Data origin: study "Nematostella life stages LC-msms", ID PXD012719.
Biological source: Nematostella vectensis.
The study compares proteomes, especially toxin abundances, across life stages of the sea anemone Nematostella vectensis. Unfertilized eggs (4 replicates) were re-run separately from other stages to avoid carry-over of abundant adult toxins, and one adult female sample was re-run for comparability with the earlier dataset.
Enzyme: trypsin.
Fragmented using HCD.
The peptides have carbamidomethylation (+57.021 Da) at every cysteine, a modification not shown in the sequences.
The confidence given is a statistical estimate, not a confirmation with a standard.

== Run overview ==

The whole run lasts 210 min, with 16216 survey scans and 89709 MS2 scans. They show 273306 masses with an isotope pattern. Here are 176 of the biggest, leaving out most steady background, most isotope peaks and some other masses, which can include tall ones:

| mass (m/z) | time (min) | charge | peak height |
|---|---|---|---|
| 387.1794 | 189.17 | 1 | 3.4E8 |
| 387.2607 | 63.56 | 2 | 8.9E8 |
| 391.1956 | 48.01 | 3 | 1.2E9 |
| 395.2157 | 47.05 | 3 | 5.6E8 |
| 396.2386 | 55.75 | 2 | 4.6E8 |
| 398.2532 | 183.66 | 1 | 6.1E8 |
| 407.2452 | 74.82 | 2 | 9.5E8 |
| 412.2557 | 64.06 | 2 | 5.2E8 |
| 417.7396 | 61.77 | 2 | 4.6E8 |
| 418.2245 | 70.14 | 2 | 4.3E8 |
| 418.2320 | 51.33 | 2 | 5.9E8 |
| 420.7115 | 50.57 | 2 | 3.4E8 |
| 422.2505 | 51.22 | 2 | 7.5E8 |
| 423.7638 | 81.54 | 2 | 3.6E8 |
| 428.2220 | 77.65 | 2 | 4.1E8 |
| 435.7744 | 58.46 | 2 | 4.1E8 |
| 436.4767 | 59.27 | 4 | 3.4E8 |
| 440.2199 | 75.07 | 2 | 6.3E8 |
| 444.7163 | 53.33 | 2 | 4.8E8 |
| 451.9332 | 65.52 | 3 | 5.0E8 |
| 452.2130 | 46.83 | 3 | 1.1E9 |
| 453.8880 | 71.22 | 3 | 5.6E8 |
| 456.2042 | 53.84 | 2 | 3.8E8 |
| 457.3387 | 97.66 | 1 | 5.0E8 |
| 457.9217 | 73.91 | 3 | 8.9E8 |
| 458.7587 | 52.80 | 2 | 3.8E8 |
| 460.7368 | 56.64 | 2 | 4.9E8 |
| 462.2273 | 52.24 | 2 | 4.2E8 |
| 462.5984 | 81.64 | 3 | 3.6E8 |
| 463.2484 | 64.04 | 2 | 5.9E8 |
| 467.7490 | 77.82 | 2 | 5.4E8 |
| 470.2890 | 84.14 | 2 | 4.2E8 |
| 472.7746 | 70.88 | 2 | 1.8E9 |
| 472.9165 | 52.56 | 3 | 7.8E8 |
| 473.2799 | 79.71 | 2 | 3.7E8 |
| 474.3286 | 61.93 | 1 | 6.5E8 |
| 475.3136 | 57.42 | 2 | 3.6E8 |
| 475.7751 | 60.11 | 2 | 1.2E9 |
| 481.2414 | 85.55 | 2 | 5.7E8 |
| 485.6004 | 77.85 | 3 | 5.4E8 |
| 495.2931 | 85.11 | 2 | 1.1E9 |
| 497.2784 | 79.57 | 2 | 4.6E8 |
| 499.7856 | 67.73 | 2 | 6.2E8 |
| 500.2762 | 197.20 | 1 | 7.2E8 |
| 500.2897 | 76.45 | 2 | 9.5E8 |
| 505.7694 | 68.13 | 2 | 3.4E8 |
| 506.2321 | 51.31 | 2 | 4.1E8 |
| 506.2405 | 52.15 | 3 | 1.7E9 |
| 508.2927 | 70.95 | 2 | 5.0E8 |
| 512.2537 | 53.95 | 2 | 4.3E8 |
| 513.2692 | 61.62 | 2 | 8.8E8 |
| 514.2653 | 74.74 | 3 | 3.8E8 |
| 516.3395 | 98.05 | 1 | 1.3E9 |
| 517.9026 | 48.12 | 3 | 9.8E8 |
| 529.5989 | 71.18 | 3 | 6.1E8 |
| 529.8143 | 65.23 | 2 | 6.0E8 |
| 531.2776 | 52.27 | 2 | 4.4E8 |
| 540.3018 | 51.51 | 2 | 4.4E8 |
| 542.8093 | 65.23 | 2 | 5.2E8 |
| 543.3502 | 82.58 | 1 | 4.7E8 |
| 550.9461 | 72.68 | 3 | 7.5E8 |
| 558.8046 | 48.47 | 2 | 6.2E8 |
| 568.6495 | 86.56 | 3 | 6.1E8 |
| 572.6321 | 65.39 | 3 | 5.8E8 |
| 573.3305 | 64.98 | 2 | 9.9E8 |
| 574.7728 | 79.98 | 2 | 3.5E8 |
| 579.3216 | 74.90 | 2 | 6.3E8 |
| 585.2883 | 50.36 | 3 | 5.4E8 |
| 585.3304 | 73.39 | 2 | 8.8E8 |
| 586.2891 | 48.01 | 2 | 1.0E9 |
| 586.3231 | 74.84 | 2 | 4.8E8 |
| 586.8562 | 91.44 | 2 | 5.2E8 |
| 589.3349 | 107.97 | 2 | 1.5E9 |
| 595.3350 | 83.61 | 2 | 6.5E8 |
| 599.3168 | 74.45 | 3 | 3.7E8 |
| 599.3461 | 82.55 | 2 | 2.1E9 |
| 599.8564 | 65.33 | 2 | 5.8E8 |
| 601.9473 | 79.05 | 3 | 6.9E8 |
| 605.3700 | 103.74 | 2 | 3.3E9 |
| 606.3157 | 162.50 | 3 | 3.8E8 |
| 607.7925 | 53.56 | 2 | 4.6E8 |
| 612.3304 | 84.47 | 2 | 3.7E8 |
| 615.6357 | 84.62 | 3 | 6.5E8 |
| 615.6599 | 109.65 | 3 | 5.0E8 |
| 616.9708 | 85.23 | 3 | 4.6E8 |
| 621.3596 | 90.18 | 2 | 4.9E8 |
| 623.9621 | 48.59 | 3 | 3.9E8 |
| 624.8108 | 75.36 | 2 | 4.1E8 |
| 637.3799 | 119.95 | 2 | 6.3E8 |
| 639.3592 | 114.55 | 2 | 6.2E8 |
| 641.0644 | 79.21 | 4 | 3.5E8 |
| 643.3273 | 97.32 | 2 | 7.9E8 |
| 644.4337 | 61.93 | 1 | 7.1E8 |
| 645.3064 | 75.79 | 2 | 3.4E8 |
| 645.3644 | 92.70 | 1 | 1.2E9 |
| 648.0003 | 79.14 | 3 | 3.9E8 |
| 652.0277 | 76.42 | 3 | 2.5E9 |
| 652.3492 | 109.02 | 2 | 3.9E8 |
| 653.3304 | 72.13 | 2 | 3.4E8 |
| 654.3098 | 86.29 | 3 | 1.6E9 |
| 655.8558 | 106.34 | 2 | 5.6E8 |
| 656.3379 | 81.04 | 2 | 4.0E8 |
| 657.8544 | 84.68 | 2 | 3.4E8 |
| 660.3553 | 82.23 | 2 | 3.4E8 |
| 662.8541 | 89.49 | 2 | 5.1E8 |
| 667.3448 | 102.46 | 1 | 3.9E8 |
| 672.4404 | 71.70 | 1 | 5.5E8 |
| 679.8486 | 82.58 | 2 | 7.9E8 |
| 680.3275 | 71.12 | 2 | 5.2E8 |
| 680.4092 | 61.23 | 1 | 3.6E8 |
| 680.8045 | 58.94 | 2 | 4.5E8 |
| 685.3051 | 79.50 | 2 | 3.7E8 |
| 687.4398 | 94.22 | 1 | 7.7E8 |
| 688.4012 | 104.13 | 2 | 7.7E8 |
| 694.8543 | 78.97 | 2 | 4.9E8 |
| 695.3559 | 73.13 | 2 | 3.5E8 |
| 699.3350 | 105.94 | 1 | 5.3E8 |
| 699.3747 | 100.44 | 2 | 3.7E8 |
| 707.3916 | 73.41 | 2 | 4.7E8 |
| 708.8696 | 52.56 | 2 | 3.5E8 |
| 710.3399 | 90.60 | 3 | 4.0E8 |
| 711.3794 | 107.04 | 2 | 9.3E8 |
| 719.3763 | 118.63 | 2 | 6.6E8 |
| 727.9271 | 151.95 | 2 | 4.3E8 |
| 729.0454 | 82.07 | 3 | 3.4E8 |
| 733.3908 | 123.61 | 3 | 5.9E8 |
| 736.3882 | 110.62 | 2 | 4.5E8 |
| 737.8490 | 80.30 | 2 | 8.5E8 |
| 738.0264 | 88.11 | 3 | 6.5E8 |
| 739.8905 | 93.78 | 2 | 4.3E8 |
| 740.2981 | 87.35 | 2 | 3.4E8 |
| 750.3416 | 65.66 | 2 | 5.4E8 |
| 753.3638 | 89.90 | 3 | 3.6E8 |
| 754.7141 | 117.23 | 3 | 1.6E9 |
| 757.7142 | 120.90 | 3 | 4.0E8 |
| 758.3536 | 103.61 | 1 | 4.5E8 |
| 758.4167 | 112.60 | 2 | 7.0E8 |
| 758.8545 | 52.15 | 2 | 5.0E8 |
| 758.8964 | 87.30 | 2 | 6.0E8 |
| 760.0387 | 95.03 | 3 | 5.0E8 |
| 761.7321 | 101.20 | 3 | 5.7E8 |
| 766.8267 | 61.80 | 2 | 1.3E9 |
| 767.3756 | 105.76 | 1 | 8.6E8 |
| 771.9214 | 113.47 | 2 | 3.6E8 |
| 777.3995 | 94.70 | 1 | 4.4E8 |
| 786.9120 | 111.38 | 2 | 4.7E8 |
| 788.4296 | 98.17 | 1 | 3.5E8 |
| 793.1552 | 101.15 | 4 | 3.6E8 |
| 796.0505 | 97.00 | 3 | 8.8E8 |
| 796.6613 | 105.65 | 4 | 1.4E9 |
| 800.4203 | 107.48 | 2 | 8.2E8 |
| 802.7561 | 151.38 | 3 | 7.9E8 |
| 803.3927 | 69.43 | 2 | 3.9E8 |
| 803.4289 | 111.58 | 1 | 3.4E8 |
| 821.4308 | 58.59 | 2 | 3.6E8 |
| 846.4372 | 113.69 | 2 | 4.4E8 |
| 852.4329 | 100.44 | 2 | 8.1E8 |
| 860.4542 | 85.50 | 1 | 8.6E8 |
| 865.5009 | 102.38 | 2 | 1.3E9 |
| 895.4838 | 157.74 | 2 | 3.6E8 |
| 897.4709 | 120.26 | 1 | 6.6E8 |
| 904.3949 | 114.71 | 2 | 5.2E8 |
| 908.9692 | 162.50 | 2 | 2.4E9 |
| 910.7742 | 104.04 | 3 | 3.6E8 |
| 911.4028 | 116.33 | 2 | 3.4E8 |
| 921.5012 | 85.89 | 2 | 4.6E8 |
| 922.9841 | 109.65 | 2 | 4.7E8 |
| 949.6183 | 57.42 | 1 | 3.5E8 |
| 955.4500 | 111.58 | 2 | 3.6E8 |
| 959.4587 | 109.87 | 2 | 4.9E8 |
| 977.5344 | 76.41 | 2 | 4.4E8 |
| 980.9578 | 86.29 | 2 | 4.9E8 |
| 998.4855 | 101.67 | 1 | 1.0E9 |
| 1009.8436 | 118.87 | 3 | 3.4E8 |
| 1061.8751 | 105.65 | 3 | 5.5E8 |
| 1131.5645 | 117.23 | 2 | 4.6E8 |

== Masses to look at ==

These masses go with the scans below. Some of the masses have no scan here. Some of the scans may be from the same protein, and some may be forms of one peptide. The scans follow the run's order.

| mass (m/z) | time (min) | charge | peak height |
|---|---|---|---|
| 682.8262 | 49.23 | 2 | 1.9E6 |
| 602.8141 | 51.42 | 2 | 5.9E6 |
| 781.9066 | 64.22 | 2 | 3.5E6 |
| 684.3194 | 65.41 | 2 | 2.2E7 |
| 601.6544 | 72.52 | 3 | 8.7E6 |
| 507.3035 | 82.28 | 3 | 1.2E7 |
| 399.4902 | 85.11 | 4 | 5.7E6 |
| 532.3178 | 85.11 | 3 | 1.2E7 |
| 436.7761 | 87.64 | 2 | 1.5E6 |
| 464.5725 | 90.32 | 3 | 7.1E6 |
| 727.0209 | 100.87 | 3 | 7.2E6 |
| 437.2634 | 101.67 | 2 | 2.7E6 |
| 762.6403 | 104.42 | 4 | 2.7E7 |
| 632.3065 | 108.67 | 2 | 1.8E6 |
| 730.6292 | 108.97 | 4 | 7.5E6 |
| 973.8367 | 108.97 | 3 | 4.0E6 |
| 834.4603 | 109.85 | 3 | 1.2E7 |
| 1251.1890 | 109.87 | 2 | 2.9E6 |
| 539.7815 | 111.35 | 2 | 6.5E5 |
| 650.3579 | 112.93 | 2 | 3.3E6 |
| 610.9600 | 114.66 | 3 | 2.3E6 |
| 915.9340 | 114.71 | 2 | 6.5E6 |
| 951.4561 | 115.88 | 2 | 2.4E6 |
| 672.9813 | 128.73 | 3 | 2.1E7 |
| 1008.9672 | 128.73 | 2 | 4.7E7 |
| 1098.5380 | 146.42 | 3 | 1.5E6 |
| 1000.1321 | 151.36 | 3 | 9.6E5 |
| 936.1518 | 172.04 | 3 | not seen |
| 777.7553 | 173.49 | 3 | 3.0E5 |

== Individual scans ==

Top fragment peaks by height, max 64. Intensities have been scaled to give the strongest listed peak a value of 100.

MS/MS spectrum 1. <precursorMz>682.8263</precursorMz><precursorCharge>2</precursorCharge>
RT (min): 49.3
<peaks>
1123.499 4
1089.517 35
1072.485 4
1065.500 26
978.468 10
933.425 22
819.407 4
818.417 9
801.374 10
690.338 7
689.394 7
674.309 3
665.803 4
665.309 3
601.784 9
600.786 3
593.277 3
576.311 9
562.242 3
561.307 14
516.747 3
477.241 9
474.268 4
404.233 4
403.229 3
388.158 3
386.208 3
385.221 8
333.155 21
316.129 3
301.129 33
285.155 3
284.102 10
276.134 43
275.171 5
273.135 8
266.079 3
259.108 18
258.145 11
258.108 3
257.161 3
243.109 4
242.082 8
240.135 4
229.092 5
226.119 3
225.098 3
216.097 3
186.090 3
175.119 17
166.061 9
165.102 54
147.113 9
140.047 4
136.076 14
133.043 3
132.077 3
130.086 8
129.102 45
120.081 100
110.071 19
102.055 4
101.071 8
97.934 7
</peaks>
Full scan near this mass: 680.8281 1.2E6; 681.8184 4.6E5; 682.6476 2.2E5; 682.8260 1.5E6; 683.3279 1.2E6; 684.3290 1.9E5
Interpreted peaks:
101.07,Q immonium
102.06,E immonium
120.08,F immonium
129.10,y(1)-H2O
130.09,y(1)-NH3
147.11,y(1)
257.16,y(2)-H2O
258.11,internal QE
258.15,y(2)-NH3
259.11,b(2)-NH3
275.17,y(2)
276.13,b(2)
285.16,internal QGV
316.13,b(3)-NH3
333.16,b(3)
385.22,y(3)-H2O
386.21,y(3)-NH3
403.23,y(3)
474.27,y(4)
516.75,y(9)++
561.31,y(5)
674.31,precursor-NH3++
690.34,y(6)
801.37,y(7)-NH3
933.43,y(8)
1089.52,y(10)
Rank 1: FQGVDQESAQQK, probability 99%

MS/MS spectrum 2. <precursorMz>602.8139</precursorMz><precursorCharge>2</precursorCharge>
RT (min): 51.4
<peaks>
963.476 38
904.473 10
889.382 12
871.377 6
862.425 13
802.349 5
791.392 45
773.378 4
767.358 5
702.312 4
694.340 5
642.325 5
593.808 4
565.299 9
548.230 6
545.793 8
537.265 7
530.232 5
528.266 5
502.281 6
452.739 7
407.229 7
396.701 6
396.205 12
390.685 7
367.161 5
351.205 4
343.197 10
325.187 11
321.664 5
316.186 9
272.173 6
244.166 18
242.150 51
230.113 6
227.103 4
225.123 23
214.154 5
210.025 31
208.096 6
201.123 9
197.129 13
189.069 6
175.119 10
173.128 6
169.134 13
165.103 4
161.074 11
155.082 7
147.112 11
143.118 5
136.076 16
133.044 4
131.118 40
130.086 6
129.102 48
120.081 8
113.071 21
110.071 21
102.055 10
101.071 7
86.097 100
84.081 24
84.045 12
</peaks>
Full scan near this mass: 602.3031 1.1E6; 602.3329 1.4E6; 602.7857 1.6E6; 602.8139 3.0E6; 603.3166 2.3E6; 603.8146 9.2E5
Interpreted peaks:
84.05,E-H2O immonium
84.08,K-NH3 immonium
86.10,L/I immonium
101.07,Q immonium
102.06,E immonium
129.10,y(1)-H2O
130.09,y(1)-NH3
136.08,Y immonium
147.11,y(1)
214.15,a(2)
225.12,b(2)-NH3
227.10,internal PE
230.11,internal QT
242.15,b(2)
244.17,y(2)
325.19,b(3)-H2O
343.20,b(3)
407.23,y(3)
537.27,y(10)-H2O++
565.30,y(5)
593.81,precursor-H2O++
694.34,y(6)
773.38,y(7)-H2O
791.39,y(7)
862.43,y(8)
963.48,y(9)
Rank 1: LQTAPEGTYPK, probability 99%

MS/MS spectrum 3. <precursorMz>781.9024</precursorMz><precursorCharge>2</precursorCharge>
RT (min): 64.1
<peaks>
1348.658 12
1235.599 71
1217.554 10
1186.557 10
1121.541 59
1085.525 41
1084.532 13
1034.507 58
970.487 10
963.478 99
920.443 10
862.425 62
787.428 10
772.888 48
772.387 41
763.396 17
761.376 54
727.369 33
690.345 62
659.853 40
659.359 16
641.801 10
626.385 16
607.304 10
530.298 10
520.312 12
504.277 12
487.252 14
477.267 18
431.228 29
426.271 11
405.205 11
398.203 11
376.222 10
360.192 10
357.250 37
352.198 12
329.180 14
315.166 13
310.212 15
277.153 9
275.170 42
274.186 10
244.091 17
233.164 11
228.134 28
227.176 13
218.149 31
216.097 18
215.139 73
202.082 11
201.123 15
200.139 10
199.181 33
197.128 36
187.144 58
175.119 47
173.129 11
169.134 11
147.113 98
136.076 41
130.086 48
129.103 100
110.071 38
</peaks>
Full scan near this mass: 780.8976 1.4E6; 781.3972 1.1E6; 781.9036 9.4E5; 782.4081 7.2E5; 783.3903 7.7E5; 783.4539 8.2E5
Interpreted peaks:
173.13,internal VT-CO
175.12,y(1)
187.14,a(2)
197.13,b(2)-H2O
200.14,internal IN-CO
201.12,internal VT
202.08,internal NS
215.14,b(2)
228.13,internal IN
310.21,b(3)-H2O
315.17,internal INS
329.18,internal TIN
405.21,y(3)
487.25,y(4)-NH3
504.28,y(4)
690.35,y(6)
761.38,y(7)
862.43,y(8)
963.48,y(9)
1034.51,y(10)
1121.54,y(11)
1348.66,y(13)
Rank 1: ITINSATTAGEVTER, probability 99%

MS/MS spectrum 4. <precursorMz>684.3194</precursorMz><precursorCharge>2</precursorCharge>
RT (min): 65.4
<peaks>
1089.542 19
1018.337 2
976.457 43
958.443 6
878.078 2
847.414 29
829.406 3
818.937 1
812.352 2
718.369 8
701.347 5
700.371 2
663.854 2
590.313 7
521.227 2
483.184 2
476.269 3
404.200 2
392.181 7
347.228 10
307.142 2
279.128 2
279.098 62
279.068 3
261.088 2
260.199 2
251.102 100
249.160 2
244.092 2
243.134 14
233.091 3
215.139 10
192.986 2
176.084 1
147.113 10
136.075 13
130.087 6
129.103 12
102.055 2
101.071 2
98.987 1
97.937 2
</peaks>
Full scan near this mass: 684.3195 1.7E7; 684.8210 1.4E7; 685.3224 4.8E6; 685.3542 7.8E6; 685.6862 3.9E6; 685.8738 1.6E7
Interpreted peaks:
101.07,Q immonium
102.06,E immonium
129.10,y(1)-H2O
130.09,y(1)-NH3
136.08,Y immonium
147.11,y(1)
244.09,internal NE
251.10,a(2)
261.09,b(2)-H2O
279.10,b(2)
392.18,b(3)
958.44,y(8)-H2O
976.46,y(8)
1089.54,y(9)
Rank 1: YDLLQNEDETK, probability 40%

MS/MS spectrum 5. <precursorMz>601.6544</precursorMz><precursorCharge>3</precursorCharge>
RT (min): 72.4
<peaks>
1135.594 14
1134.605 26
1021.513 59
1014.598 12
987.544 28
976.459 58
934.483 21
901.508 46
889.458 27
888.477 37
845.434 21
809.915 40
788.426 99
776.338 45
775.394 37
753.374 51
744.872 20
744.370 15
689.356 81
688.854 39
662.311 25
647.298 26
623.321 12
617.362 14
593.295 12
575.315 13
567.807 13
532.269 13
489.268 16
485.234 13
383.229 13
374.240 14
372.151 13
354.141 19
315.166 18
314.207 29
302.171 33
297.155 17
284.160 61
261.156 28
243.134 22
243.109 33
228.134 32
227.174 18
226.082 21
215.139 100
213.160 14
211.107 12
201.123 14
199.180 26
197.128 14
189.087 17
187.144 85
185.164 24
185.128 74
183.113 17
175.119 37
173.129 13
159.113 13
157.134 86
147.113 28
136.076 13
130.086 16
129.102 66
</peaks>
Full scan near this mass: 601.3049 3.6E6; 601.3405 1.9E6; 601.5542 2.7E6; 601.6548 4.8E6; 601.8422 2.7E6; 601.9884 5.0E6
Interpreted peaks: nothing assigned
Rank 1: not identified

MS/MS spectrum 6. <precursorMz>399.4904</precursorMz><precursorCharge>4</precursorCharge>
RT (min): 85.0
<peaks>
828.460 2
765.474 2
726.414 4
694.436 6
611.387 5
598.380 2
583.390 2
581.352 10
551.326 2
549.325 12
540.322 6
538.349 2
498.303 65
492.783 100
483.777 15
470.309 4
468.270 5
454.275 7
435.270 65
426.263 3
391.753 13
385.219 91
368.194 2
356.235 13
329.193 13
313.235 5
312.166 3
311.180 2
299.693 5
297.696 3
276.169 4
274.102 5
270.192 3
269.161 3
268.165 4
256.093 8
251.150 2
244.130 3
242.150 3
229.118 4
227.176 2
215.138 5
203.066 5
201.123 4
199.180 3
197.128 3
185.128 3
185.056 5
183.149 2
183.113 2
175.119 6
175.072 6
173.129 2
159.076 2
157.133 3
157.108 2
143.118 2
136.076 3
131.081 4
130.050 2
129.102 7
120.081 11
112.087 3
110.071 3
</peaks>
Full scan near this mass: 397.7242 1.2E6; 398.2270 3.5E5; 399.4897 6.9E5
Interpreted peaks:
112.09,R-NH3 immonium
131.08,internal SA-CO
157.11,y(1)-H2O
157.13,internal AL-CO
159.08,internal SA
175.07,internal DS-CO
175.12,y(1)
185.06,internal DS-H2O
185.13,internal AL
199.18,internal IL-CO
201.12,internal ID-CO
203.07,internal DS
227.18,internal IL
229.12,internal ID
256.09,internal DSA-H2O
270.19,b(2)
274.10,internal DSA
299.69,y(5)++
311.18,y(3)-H2O
312.17,y(3)-NH3
329.19,y(3)
356.24,y(6)++
368.19,b(3)-NH3
385.22,b(3)
391.75,y(7)++
426.26,y(8)-H2O++
435.27,y(8)++
468.27,y(4)-NH3
470.31,a(4)
483.78,y(9)-H2O++
492.78,y(9)++
498.30,b(4)
540.32,y(10)-H2O++
549.33,y(10)++
581.35,y(5)-NH3
583.39,a(5)
598.38,y(5)
611.39,b(5)
694.44,y(6)-NH3
726.41,b(6)
765.47,y(7)-NH3
Rank 1: RIDILDSALLRPGR, probability 99%

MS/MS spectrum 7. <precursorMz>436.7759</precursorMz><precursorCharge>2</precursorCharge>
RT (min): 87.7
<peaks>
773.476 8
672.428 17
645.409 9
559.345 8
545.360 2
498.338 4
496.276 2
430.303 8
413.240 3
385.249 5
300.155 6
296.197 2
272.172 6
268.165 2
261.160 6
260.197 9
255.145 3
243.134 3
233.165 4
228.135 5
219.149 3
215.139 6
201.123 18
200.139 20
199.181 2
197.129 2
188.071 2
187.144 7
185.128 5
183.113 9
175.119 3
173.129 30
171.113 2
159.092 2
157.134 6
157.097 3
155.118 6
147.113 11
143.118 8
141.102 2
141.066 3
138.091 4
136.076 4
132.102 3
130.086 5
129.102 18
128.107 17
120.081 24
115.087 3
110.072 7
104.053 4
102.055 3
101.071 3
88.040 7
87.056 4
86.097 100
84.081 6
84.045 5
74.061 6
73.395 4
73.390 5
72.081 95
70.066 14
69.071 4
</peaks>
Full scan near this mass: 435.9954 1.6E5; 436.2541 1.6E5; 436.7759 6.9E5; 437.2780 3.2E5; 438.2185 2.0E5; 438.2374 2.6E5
Interpreted peaks:
72.08,V immonium
74.06,T immonium
84.05,E-H2O immonium
84.08,K-NH3 immonium
86.10,L/I immonium
102.06,E immonium
129.10,y(1)-H2O
130.09,y(1)-NH3
143.12,internal GL-CO
147.11,y(1)
171.11,internal GL
173.13,a(2)
183.11,b(2)-H2O
187.14,internal TL-CO
197.13,internal TL-H2O
201.12,b(2)
215.14,internal TL
243.13,internal LE
260.20,y(2)
296.20,b(3)-H2O
300.16,internal LEG
413.24,internal LEGL
430.30,y(4)
559.35,y(5)
672.43,y(6)
773.48,y(7)
Rank 1: VTLEGLLK, probability 99%

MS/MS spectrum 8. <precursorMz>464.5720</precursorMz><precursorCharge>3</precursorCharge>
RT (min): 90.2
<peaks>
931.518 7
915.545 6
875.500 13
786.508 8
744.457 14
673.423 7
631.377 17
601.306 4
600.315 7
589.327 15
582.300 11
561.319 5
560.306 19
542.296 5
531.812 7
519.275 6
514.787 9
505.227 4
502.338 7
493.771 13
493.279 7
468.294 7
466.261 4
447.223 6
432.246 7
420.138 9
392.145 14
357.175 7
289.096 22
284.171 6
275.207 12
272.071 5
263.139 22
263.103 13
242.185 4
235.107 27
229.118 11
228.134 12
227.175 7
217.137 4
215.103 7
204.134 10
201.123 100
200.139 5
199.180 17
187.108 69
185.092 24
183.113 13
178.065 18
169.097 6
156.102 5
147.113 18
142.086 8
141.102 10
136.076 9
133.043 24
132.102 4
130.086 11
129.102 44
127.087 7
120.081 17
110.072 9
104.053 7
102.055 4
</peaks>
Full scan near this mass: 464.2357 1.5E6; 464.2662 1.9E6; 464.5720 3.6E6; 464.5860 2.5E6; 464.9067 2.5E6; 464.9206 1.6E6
Interpreted peaks:
102.06,E immonium
104.05,M immonium
129.10,y(1)-H2O
130.09,y(1)-NH3
133.04,C(cam) immonium
147.11,y(1)
201.12,a(2)
229.12,b(2)
275.21,y(2)
357.18,internal IEN
420.14,internal CQM
493.28,y(8)-H2O++
493.77,y(8)-NH3++
502.34,y(4)
582.30,y(9)++
631.38,y(5)
744.46,y(6)
875.50,y(7)
Rank 1: DLCQMIENIKK, probability 99%
Further peaks fit a co-eluting peptide: DVDFELIKVEGK/3 at m/z 464.59, with y(2) 204.13, b(2) 215.10, y(4) 432.25, y(6) 673.42, y(7) 786.51, y(8) 915.55

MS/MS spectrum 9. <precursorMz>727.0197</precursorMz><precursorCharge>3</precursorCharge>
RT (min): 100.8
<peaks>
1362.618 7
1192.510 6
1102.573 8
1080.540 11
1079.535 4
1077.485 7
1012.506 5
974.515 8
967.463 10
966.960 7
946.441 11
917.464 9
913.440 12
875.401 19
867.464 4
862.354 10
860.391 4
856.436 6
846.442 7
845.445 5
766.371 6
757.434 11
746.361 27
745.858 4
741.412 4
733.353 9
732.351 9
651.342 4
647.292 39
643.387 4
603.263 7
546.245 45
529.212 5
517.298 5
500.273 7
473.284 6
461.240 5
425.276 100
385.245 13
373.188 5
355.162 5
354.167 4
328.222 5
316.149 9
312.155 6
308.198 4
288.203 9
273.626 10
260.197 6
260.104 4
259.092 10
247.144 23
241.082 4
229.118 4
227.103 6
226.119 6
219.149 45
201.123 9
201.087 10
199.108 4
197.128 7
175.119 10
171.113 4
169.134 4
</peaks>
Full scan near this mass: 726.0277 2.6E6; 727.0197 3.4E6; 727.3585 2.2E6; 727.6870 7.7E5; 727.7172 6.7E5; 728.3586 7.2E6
Interpreted peaks:
171.11,internal GI
175.12,y(1)
199.11,internal TP
201.09,internal AE
201.12,internal VT
219.15,a(2)
229.12,internal DI
247.14,b(2)
273.63,y(4)++
461.24,b(4)
546.25,y(4)
647.29,y(5)
745.86,y(13)++
746.36,y(6)
875.40,y(7)
946.44,y(8)
966.96,y(17)++
967.46,y(17)++ M+1
1077.49,y(9)
1102.57,b(10)
1192.51,y(10)
1362.62,y(12)
Rank 1: FVVDIDKGIDMAEVTPNCR, probability 99%

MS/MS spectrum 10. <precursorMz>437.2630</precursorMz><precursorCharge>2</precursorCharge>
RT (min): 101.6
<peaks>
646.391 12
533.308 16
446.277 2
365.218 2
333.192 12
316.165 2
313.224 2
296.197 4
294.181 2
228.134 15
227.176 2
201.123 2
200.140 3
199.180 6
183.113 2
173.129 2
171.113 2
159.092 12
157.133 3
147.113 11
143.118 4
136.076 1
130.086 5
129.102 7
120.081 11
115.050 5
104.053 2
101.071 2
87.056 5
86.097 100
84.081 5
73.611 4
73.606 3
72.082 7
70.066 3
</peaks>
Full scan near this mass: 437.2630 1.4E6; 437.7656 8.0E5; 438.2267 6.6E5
Interpreted peaks:
84.08,K-NH3 immonium
86.10,L/I immonium
87.06,a(2)
115.05,b(2)
129.10,y(1)-H2O
130.09,y(1)-NH3
143.12,internal GL-CO
147.11,y(1)
159.09,W immonium
171.11,internal GL
173.13,internal LS-CO
183.11,internal LS-H2O
199.18,internal LL-CO
200.14,a(3)
201.12,internal LS
227.18,internal LL
228.13,b(3)
316.17,y(2)-NH3
333.19,y(2)
446.28,y(3)
533.31,y(4)
646.39,y(5)
Rank 1: GGLLSLWK, probability 99%

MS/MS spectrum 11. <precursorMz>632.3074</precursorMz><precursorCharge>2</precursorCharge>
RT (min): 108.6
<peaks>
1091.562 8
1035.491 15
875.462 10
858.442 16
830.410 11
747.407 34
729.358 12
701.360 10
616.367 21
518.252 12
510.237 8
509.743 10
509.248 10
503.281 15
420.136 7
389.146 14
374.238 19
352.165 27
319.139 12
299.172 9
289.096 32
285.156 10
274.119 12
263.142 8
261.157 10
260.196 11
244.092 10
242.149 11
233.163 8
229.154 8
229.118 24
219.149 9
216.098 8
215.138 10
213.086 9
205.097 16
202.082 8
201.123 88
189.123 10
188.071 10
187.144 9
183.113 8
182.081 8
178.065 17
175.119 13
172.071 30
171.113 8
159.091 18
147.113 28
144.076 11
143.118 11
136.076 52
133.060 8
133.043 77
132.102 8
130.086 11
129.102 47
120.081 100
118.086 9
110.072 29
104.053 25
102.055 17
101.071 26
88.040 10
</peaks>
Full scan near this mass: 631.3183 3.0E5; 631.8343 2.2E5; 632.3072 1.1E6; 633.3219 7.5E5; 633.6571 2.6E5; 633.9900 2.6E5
Against scan 8, this peptide measures about 128.09 Da lighter. Shared peaks include that scan's b(2) and y(1). Shifted by that mass, divided by the ion's charge: that scan's y(4) to 374.24 (y(3) here), y(5) to 503.28 (y(4) here), y(6) to 616.37 (y(5) here), y(7) to 747.41 (y(6) here), y(9)++ to 518.25 (y(8)++ here).
Interpreted peaks:
88.04,a(1)
101.07,Q immonium
102.06,E immonium
104.05,M immonium
129.10,y(1)-H2O
130.09,y(1)-NH3
133.04,C(cam) immonium
147.11,y(1)
201.12,a(2)
229.12,b(2)
260.20,y(2)
374.24,y(3)
389.15,b(3)
420.14,internal CQM
503.28,y(4)
509.25,y(8)-H2O++
509.74,y(8)-NH3++
518.25,y(8)++
616.37,y(5)
747.41,y(6)
858.44,y(7)-NH3
875.46,y(7)
1035.49,y(8)
Rank 1: DLCQMIENIK, probability 99%

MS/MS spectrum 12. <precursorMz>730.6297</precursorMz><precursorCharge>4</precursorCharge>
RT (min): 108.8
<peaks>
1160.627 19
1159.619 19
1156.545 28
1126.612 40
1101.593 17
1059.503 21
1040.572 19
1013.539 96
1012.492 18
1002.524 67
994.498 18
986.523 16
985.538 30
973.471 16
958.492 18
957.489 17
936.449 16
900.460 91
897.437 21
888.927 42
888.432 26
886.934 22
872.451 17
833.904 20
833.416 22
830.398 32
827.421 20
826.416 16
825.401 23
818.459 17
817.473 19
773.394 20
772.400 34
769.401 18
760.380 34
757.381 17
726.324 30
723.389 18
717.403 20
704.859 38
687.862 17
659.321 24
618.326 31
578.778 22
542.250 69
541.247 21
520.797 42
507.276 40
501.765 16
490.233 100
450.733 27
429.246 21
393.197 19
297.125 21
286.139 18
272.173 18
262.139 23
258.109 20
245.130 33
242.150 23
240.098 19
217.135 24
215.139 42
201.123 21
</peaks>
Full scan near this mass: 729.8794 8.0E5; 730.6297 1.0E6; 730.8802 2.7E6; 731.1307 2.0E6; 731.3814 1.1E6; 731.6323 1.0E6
Interpreted peaks:
201.12,b(3)++
217.14,a(2)
240.10,internal QE-H2O
242.15,internal LQ
245.13,b(2)
258.11,internal QE
262.14,y(2)
286.14,internal VGE
450.73,b(7)++
490.23,y(4)
501.77,y(9)++
507.28,b(8)++
618.33,y(5)
659.32,b(5)
704.86,y(13)++
717.40,y(6)
760.38,y(14)-NH3++
772.40,b(6)
833.42,y(15)++
888.43,y(16)-H2O++
888.93,y(16)-NH3++
897.44,y(16)++
900.46,b(7)
1002.52,y(9)
1013.54,b(8)
1101.59,y(10)
1126.61,b(9)
Rank 1: MLREELQLLQEQGSYVGEVVKPMDK, probability 99%

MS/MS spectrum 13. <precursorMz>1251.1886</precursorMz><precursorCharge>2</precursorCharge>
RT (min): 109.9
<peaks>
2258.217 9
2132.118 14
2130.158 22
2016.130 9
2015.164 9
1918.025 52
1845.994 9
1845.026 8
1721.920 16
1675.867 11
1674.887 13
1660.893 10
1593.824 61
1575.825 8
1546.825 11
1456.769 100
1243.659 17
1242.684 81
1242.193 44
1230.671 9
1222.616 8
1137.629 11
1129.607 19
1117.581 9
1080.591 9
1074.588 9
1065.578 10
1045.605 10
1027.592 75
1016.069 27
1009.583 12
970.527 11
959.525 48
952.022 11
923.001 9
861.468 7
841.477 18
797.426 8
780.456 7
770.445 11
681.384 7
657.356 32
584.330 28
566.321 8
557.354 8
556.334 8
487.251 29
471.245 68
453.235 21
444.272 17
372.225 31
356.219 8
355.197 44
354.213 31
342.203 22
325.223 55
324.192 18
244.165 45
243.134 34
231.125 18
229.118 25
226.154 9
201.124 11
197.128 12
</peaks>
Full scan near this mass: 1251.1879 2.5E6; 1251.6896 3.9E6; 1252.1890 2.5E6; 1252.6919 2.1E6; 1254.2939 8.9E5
Interpreted peaks:
197.13,internal PV
201.12,a(2)
226.15,y(2)-H2O
229.12,b(2)
243.13,internal IE
244.17,y(2)
324.19,b(3)-H2O
325.22,internal PVK
342.20,b(3)
354.21,y(3)-H2O
355.20,y(3)-NH3
356.22,internal IEL
372.23,y(3)
453.24,b(4)-H2O
471.25,b(4)
487.25,y(4)
556.33,a(5)
566.32,b(5)-H2O
584.33,b(5)
657.36,y(6)
681.38,b(6)
770.45,y(7)
780.46,b(7)
797.43,y(14)++
841.48,y(8)
861.47,y(15)++
923.00,b(16)++
959.53,y(17)++
970.53,y(9)
1016.07,y(18)++
1027.59,b(9)-H2O
1045.61,b(9)
1065.58,b(19)++
1080.59,y(19)++
1117.58,y(10)
1129.61,b(20)++
1230.67,y(11)
1242.19,precursor-H2O++
1242.68,precursor-NH3++
1456.77,y(13)
1575.83,y(14)-H2O
1593.82,y(14)
1660.89,b(14)
1721.92,y(15)
1845.03,b(16)
1918.03,y(17)
2130.16,b(19)
2258.22,b(20)
Rank 1: EVIELPVKHPELFEALGIDQPK, probability 99%

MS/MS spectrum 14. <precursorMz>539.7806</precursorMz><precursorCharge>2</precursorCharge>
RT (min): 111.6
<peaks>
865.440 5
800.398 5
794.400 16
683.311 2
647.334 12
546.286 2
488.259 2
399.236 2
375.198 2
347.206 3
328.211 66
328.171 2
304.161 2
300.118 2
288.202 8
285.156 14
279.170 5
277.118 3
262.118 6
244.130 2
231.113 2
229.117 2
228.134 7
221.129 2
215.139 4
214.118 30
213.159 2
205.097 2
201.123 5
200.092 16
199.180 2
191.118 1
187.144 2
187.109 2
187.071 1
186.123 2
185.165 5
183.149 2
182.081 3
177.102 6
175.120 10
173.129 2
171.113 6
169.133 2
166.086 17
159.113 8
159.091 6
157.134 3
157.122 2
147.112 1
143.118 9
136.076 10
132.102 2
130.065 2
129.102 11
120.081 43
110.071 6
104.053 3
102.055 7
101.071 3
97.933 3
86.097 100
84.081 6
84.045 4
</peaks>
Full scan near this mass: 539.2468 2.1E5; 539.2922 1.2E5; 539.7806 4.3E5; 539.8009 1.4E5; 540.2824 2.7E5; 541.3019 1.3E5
Interpreted peaks: nothing assigned
Rank 1: not identified

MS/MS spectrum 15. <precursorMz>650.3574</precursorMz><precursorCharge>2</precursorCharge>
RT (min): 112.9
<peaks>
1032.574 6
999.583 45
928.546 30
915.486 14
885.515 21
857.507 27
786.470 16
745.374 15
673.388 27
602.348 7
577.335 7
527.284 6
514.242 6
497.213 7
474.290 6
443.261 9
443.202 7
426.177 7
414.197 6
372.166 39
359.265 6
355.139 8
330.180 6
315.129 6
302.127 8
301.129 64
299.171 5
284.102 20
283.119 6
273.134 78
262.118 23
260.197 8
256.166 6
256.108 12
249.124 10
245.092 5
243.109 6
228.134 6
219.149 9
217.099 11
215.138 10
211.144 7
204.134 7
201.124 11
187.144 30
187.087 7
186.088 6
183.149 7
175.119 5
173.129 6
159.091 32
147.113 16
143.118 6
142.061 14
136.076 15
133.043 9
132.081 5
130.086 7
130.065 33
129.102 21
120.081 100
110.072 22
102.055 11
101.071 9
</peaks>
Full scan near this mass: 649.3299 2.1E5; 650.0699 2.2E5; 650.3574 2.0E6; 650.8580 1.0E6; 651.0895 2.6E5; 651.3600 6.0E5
Interpreted peaks:
101.07,Q immonium
129.10,y(1)-H2O
130.09,y(1)-NH3
147.11,y(1)
159.09,W immonium
256.17,internal AAI
260.20,y(2)
273.13,a(2)
283.12,b(2)-H2O
284.10,b(2)-NH3
301.13,b(2)
315.13,internal AQD
355.14,b(3)-NH3
359.27,y(3)
372.17,b(3)
414.20,internal AQDV
426.18,b(4)-NH3
443.20,b(4)
474.29,y(4)
497.21,b(5)-NH3
514.24,b(5)
602.35,y(5)
673.39,y(6)
786.47,y(7)
857.51,y(8)
928.55,y(9)
999.58,y(10)
Rank 1: NWAAAIAQDVLK, probability 99%

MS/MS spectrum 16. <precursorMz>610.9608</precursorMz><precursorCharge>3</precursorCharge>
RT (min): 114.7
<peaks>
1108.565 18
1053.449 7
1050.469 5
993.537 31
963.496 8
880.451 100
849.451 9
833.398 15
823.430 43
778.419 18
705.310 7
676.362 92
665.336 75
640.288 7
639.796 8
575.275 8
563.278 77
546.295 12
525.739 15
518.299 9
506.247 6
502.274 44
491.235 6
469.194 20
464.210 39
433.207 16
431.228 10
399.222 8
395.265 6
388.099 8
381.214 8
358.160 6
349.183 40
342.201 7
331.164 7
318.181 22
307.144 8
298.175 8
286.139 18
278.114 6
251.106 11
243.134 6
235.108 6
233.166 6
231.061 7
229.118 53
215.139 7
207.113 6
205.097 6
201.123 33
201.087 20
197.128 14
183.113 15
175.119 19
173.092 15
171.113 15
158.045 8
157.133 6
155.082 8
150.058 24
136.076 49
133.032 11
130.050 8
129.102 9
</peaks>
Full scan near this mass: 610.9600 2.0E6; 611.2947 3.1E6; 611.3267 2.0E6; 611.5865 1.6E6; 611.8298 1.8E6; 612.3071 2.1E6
Interpreted peaks:
136.08,Y immonium
173.09,a(2)
175.12,y(1)
201.09,b(2)
358.16,internal LED
502.27,y(4)
665.34,y(5)
705.31,b(6)
778.42,y(6)
849.45,y(7)
963.50,y(8)
1053.45,b(9)
Rank 1: AELEDFYNALYAQQR, probability 99%

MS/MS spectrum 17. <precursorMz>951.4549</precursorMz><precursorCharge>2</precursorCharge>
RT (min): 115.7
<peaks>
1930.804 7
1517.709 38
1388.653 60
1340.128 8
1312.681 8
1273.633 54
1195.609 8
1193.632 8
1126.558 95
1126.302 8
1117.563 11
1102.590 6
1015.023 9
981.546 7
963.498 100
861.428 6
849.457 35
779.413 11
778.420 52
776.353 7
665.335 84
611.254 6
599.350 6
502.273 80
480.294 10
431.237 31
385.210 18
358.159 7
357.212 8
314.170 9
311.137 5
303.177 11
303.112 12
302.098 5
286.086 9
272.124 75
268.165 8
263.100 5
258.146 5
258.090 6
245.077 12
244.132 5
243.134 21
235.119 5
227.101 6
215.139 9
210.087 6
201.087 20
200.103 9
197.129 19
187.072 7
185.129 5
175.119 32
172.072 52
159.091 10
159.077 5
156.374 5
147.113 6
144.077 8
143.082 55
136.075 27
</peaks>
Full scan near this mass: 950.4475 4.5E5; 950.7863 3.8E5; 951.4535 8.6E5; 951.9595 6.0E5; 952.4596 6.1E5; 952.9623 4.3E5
Against scan 16, this peptide measures about 71.03 Da heavier. Shared peaks include scan 16's y(1), y(4), y(5), y(6), y(7) and y(8). Shifted by that mass: that scan's b(2) to 272.12 (b(3) here), b(6) to 776.35 (b(7) here).
Interpreted peaks:
136.08,Y immonium
143.08,b(2)
175.12,y(1)
185.13,internal AL
200.10,internal AQ
201.09,internal AE
215.14,internal EL-CO
243.13,internal EL
244.13,a(3)
245.08,internal ED
263.10,internal DF
272.12,b(3)
303.18,y(2)
311.14,internal FY
314.17,internal AEL
357.21,a(4)
358.16,internal LED
385.21,b(4)
431.24,y(3)
502.27,y(4)
665.34,y(5)
776.35,b(7)
778.42,y(6)
849.46,y(7)
963.50,y(8)
1126.56,y(9)
1273.63,y(10)
1388.65,y(11)
1517.71,y(12)
Rank 1: AAELEDFYNALYAQQR, probability 99%

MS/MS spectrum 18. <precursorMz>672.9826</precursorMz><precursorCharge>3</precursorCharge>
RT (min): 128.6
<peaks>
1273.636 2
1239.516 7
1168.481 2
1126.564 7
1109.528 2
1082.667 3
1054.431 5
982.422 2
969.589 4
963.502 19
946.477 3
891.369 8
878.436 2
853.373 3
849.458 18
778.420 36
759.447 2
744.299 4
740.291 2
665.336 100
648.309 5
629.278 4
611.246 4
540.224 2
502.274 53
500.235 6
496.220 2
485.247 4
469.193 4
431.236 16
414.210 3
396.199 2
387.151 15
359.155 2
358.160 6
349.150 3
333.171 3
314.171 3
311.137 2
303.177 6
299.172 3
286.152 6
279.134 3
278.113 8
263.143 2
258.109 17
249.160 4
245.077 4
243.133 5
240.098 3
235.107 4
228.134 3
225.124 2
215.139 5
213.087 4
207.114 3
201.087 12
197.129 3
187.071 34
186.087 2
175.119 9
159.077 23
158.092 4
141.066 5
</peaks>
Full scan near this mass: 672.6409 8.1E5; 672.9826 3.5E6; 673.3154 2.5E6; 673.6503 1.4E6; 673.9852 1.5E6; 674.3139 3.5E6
Relative to scan 17, this peptide measures about 115.03 Da heavier. Shared peaks include scan 17's y(3), y(4), y(5), y(6), y(7), y(8), y(9) and y(10). Moved by the same mass: that scan's b(2) to 258.11 (b(3) here), b(3) to 387.15 (b(4) here), b(4) to 500.24 (b(5) here), b(7) to 891.37 (b(8) here).
Interpreted peaks:
158.09,y(1)-NH3
159.08,a(2)
175.12,y(1)
186.09,internal NA
187.07,b(2)
201.09,internal AE
207.11,internal YA-CO
215.14,internal EL-CO
225.12,internal EL-H2O
235.11,internal YA
240.10,b(3)-H2O
243.13,internal EL
245.08,internal ED
258.11,b(3)
278.11,internal YN
286.15,y(2)-NH3
299.17,internal NAL
303.18,y(2)
311.14,internal FY
314.17,internal AEL
333.17,y(5)++
349.15,internal YNA
358.16,internal LED
359.16,a(4)
387.15,b(4)
414.21,y(3)-NH3
431.24,y(3)
485.25,y(4)-NH3
496.22,internal FYNA
500.24,b(5)
502.27,y(4)
629.28,b(6)
648.31,y(5)-NH3
665.34,y(5)
744.30,b(7)
778.42,y(6)
849.46,y(7)
891.37,b(8)
946.48,y(8)-NH3
963.50,y(8)
1054.43,b(9)
1109.53,y(9)-NH3
1126.56,y(9)
1168.48,b(10)
1239.52,b(11)
1273.64,y(10)
Rank 1: DAAELEDFYNALYAQQR, probability 99%

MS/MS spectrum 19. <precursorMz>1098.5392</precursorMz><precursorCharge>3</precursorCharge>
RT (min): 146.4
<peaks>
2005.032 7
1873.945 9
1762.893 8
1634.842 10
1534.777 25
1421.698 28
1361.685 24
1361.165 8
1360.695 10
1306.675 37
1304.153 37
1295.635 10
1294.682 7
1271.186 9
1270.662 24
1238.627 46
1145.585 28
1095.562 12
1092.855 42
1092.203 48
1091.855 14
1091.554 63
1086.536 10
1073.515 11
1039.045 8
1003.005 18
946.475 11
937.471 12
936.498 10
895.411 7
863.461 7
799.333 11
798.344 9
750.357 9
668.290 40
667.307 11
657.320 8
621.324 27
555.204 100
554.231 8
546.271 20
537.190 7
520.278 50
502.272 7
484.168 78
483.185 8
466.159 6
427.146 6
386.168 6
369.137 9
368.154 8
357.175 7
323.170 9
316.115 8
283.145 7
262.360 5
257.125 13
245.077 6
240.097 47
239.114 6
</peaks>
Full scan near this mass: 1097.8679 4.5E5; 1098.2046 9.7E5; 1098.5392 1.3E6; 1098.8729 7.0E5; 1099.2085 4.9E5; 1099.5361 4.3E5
Interpreted peaks:
239.11,b(2)-H2O
240.10,b(2)-NH3
245.08,internal ED
257.13,b(2)
316.12,internal EDA
357.18,internal QEV
368.15,b(3)-H2O
369.14,b(3)-NH3
386.17,b(3)
483.19,b(4)-H2O
484.17,b(4)-NH3
502.27,y(4)-H2O
520.28,y(4)
546.27,y(9)++
555.20,b(5)-NH3
621.32,y(5)
667.31,b(6)-H2O
668.29,b(6)-NH3
798.34,b(7)-H2O
799.33,b(7)-NH3
863.46,y(7)
937.47,y(16)-NH3++
1086.54,y(19)-NH3++
1091.55,y(9)
1091.86,precursor-H2O+++
1092.20,precursor-NH3+++
1145.59,y(20)++
1238.63,y(21)++
1295.64,y(22)-NH3++
1304.15,y(22)++
1306.68,y(11)
1360.70,y(23)++
1421.70,y(12)
1534.78,y(13)
1762.89,y(15)
1873.95,y(16)-NH3
Rank 1: QQEDALMWTNAIQEVIDSKPMIETPFEK at M+2, probability 99%

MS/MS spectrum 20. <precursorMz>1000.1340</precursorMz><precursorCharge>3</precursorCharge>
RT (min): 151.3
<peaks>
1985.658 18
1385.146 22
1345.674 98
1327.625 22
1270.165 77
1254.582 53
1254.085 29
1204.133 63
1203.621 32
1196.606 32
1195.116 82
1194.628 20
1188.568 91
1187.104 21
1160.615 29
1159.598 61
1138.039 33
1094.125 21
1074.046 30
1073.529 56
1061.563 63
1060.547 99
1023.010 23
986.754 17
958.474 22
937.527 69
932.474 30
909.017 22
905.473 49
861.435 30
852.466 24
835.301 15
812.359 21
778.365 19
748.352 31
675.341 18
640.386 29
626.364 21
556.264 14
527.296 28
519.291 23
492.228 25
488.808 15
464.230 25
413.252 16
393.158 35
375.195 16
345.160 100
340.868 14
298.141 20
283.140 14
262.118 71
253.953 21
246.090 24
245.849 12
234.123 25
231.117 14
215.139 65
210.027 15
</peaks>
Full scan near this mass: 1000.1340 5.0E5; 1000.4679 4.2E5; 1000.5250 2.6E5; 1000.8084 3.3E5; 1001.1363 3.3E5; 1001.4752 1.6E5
Interpreted peaks:
231.12,b(2)
345.16,b(3)
393.16,internal MNF
464.23,a(4)
492.23,b(4)
519.29,y(4)
748.35,y(6)
861.44,y(7)
932.47,y(8)
958.47,y(16)++
1023.01,y(17)++
1060.55,y(9)
1073.53,y(18)++
1138.04,y(19)++
1159.60,y(10)
1188.57,y(20)++
1254.09,y(21)++
1254.58,y(21)++ M+1
1327.63,y(22)++
1345.67,y(11)
Rank 1: VMNFMTETEDELNVWVQAINDSKER, probability 99%

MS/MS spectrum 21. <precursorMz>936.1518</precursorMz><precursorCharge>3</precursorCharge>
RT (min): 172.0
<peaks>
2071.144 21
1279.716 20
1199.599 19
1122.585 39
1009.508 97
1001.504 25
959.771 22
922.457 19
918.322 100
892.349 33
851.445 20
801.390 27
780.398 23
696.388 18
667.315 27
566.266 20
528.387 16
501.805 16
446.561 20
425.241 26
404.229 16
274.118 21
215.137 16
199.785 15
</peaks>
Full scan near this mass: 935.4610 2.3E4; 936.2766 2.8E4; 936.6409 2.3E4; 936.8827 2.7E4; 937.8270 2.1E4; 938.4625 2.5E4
Interpreted peaks:
566.27,y(4)
667.32,y(5)
780.40,y(6)
1009.51,y(9)
1122.59,y(10)
Rank 1: LSILDDELALNGLGCVISAALTNYNR at M+1, probability 45%; or LSILDDELALN[+0.9840]GLGCVISAALTNYNR, probability 45%
A deamidated peptide is hard to tell from a heavier isotope of the unmodified one.

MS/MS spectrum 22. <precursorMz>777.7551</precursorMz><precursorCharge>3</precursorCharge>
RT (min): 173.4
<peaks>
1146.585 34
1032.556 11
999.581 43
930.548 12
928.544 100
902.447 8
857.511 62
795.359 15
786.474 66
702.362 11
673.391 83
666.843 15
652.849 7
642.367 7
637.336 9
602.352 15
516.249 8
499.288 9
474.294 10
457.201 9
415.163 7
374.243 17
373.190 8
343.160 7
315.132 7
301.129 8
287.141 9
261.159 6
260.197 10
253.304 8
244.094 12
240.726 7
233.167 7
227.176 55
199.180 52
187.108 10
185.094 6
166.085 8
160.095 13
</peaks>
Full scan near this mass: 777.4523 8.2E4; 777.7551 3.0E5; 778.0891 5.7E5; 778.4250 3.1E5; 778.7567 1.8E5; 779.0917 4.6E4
Relative to scan 15, this peptide measures about 1031.54 Da heavier. Shared peaks include scan 15's y(2), y(4), y(5), y(6), y(7), y(8), y(9) and y(10).
Interpreted peaks:
199.18,a(2)
227.18,b(2)
233.17,internal LF-CO
244.09,internal QD
260.20,y(2)
261.16,internal LF
301.13,internal NW
315.13,internal AQD
343.16,internal QDV
373.19,internal AGML
374.24,b(3)
474.29,y(4)
602.35,y(5)
642.37,b(7)-H2O
673.39,y(6)
702.36,y(21)+++
786.47,y(7)
857.51,y(8)
928.54,y(9)
999.58,y(10)
1032.56,b(11)
1146.59,b(12)
Rank 1: ILFAGGTAGMLNWAAAIAQDVLK, probability 99%

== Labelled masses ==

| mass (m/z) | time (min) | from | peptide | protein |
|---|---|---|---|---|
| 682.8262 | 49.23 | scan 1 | FQGVDQESAQQK | Myosin VIIa (A7RUQ0) |
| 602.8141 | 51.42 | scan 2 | LQTAPEGTYPK | Mitochondrial carnitine/acylcarnitine carrier protein (A7S3K4) |
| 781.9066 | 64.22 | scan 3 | ITINSATTAGEVTER | Myosin VIIa (A7RUQ0) |
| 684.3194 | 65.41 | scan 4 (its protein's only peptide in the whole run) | YDLLQNEDETK (only a guess) | Polycystic kidney disease protein 1-like 2 (A7RKU3), if the peptide is right (rests on one peptide) |
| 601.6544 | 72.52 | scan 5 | unassigned | - |
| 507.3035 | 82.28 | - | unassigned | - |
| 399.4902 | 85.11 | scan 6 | RIDILDSALLRPGR | 26S proteasome regulatory subunit 8 (A7RGH4) |
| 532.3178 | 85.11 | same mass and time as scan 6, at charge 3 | RIDILDSALLRPGR | 26S proteasome regulatory subunit 8 (A7RGH4) |
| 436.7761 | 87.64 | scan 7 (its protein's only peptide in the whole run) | VTLEGLLK | Cacna2d1 (A0A6M5KB44) (rests on one peptide) |
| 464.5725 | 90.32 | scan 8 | DLCQMIENIKK | Caprin-1 dimerization domain-containing protein (A7SK30) |
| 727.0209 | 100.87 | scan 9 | FVVDIDKGIDMAEVTPNCR | 26S proteasome regulatory subunit 8 (A7RGH4) |
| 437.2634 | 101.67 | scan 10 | GGLLSLWK | Myosin VIIa (A7RUQ0) |
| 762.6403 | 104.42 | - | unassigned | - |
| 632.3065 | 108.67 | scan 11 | DLCQMIENIK | Caprin-1 dimerization domain-containing protein (A7SK30) |
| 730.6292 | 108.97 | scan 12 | MLREELQLLQEQGSYVGEVVKPMDK | 26S proteasome regulatory subunit 8 (A7RGH4) |
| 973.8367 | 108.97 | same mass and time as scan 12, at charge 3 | MLREELQLLQEQGSYVGEVVKPMDK | 26S proteasome regulatory subunit 8 (A7RGH4) |
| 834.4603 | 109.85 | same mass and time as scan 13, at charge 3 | EVIELPVKHPELFEALGIDQPK | 26S proteasome regulatory subunit 8 (A7RGH4) |
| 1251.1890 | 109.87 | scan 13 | EVIELPVKHPELFEALGIDQPK | 26S proteasome regulatory subunit 8 (A7RGH4) |
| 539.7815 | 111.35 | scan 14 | unassigned | - |
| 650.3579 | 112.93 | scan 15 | NWAAAIAQDVLK | Mitochondrial carnitine/acylcarnitine carrier protein (A7S3K4) |
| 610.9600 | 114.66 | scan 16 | AELEDFYNALYAQQR | Uncharacterized protein (A7RX37) |
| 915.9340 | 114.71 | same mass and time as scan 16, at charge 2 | AELEDFYNALYAQQR | Uncharacterized protein (A7RX37) |
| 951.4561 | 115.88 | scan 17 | AAELEDFYNALYAQQR | Uncharacterized protein (A7RX37) |
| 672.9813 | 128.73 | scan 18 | DAAELEDFYNALYAQQR | Uncharacterized protein (A7RX37) |
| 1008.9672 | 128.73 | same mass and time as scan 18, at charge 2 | DAAELEDFYNALYAQQR | Uncharacterized protein (A7RX37) |
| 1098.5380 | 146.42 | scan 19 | QQEDALMWTNAIQEVIDSKPMIETPFEK at M+2 | Myosin VIIa (A7RUQ0) |
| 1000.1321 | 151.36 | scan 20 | VMNFMTETEDELNVWVQAINDSKER | Myosin VIIa (A7RUQ0) |
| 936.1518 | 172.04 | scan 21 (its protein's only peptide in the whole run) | LSILDDELALNGLGCVISAALTNYNR at M+1 (uncertain) | Armadillo-like helical domain-containing protein (A7RII7) (rests on one peptide) |
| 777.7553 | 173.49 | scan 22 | ILFAGGTAGMLNWAAAIAQDVLK | Mitochondrial carnitine/acylcarnitine carrier protein (A7S3K4) |

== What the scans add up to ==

- Scans 1, 3, 10, 19 and 20: 5 peptides of Myosin VIIa (NEMVEDRAFT_v1g162932, A7RUQ0). These scans cover residues 814-821, 990-1014, 1102-1129, 1334-1348 and 1551-1562 of its 1677 residues.
- Scans 2, 15 and 22: 3 peptides of Mitochondrial carnitine/acylcarnitine carrier protein (NEMVEDRAFT_v1g242628, A7S3K4). These scans cover residues 229-251 and 254-264 of its 318 residues.
- Scans 6, 9, 12 and 13: 4 peptides of 26S proteasome regulatory subunit 8 (NEMVEDRAFT_v1g196829, A7RGH4). These scans cover residues 50-74, 87-105, 155-176 and 289-302 of its 398 residues.
- Scans 8 and 11: 2 peptides of Caprin-1 dimerization domain-containing protein (NEMVEDRAFT_v1g245801, A7SK30). These scans cover residues 214-224 of its 452 residues.
- Scans 16, 17 and 18: 3 peptides of Uncharacterized protein (NEMVEDRAFT_v1g232380, A7RX37). These scans cover residues 39-55 of its 71 residues.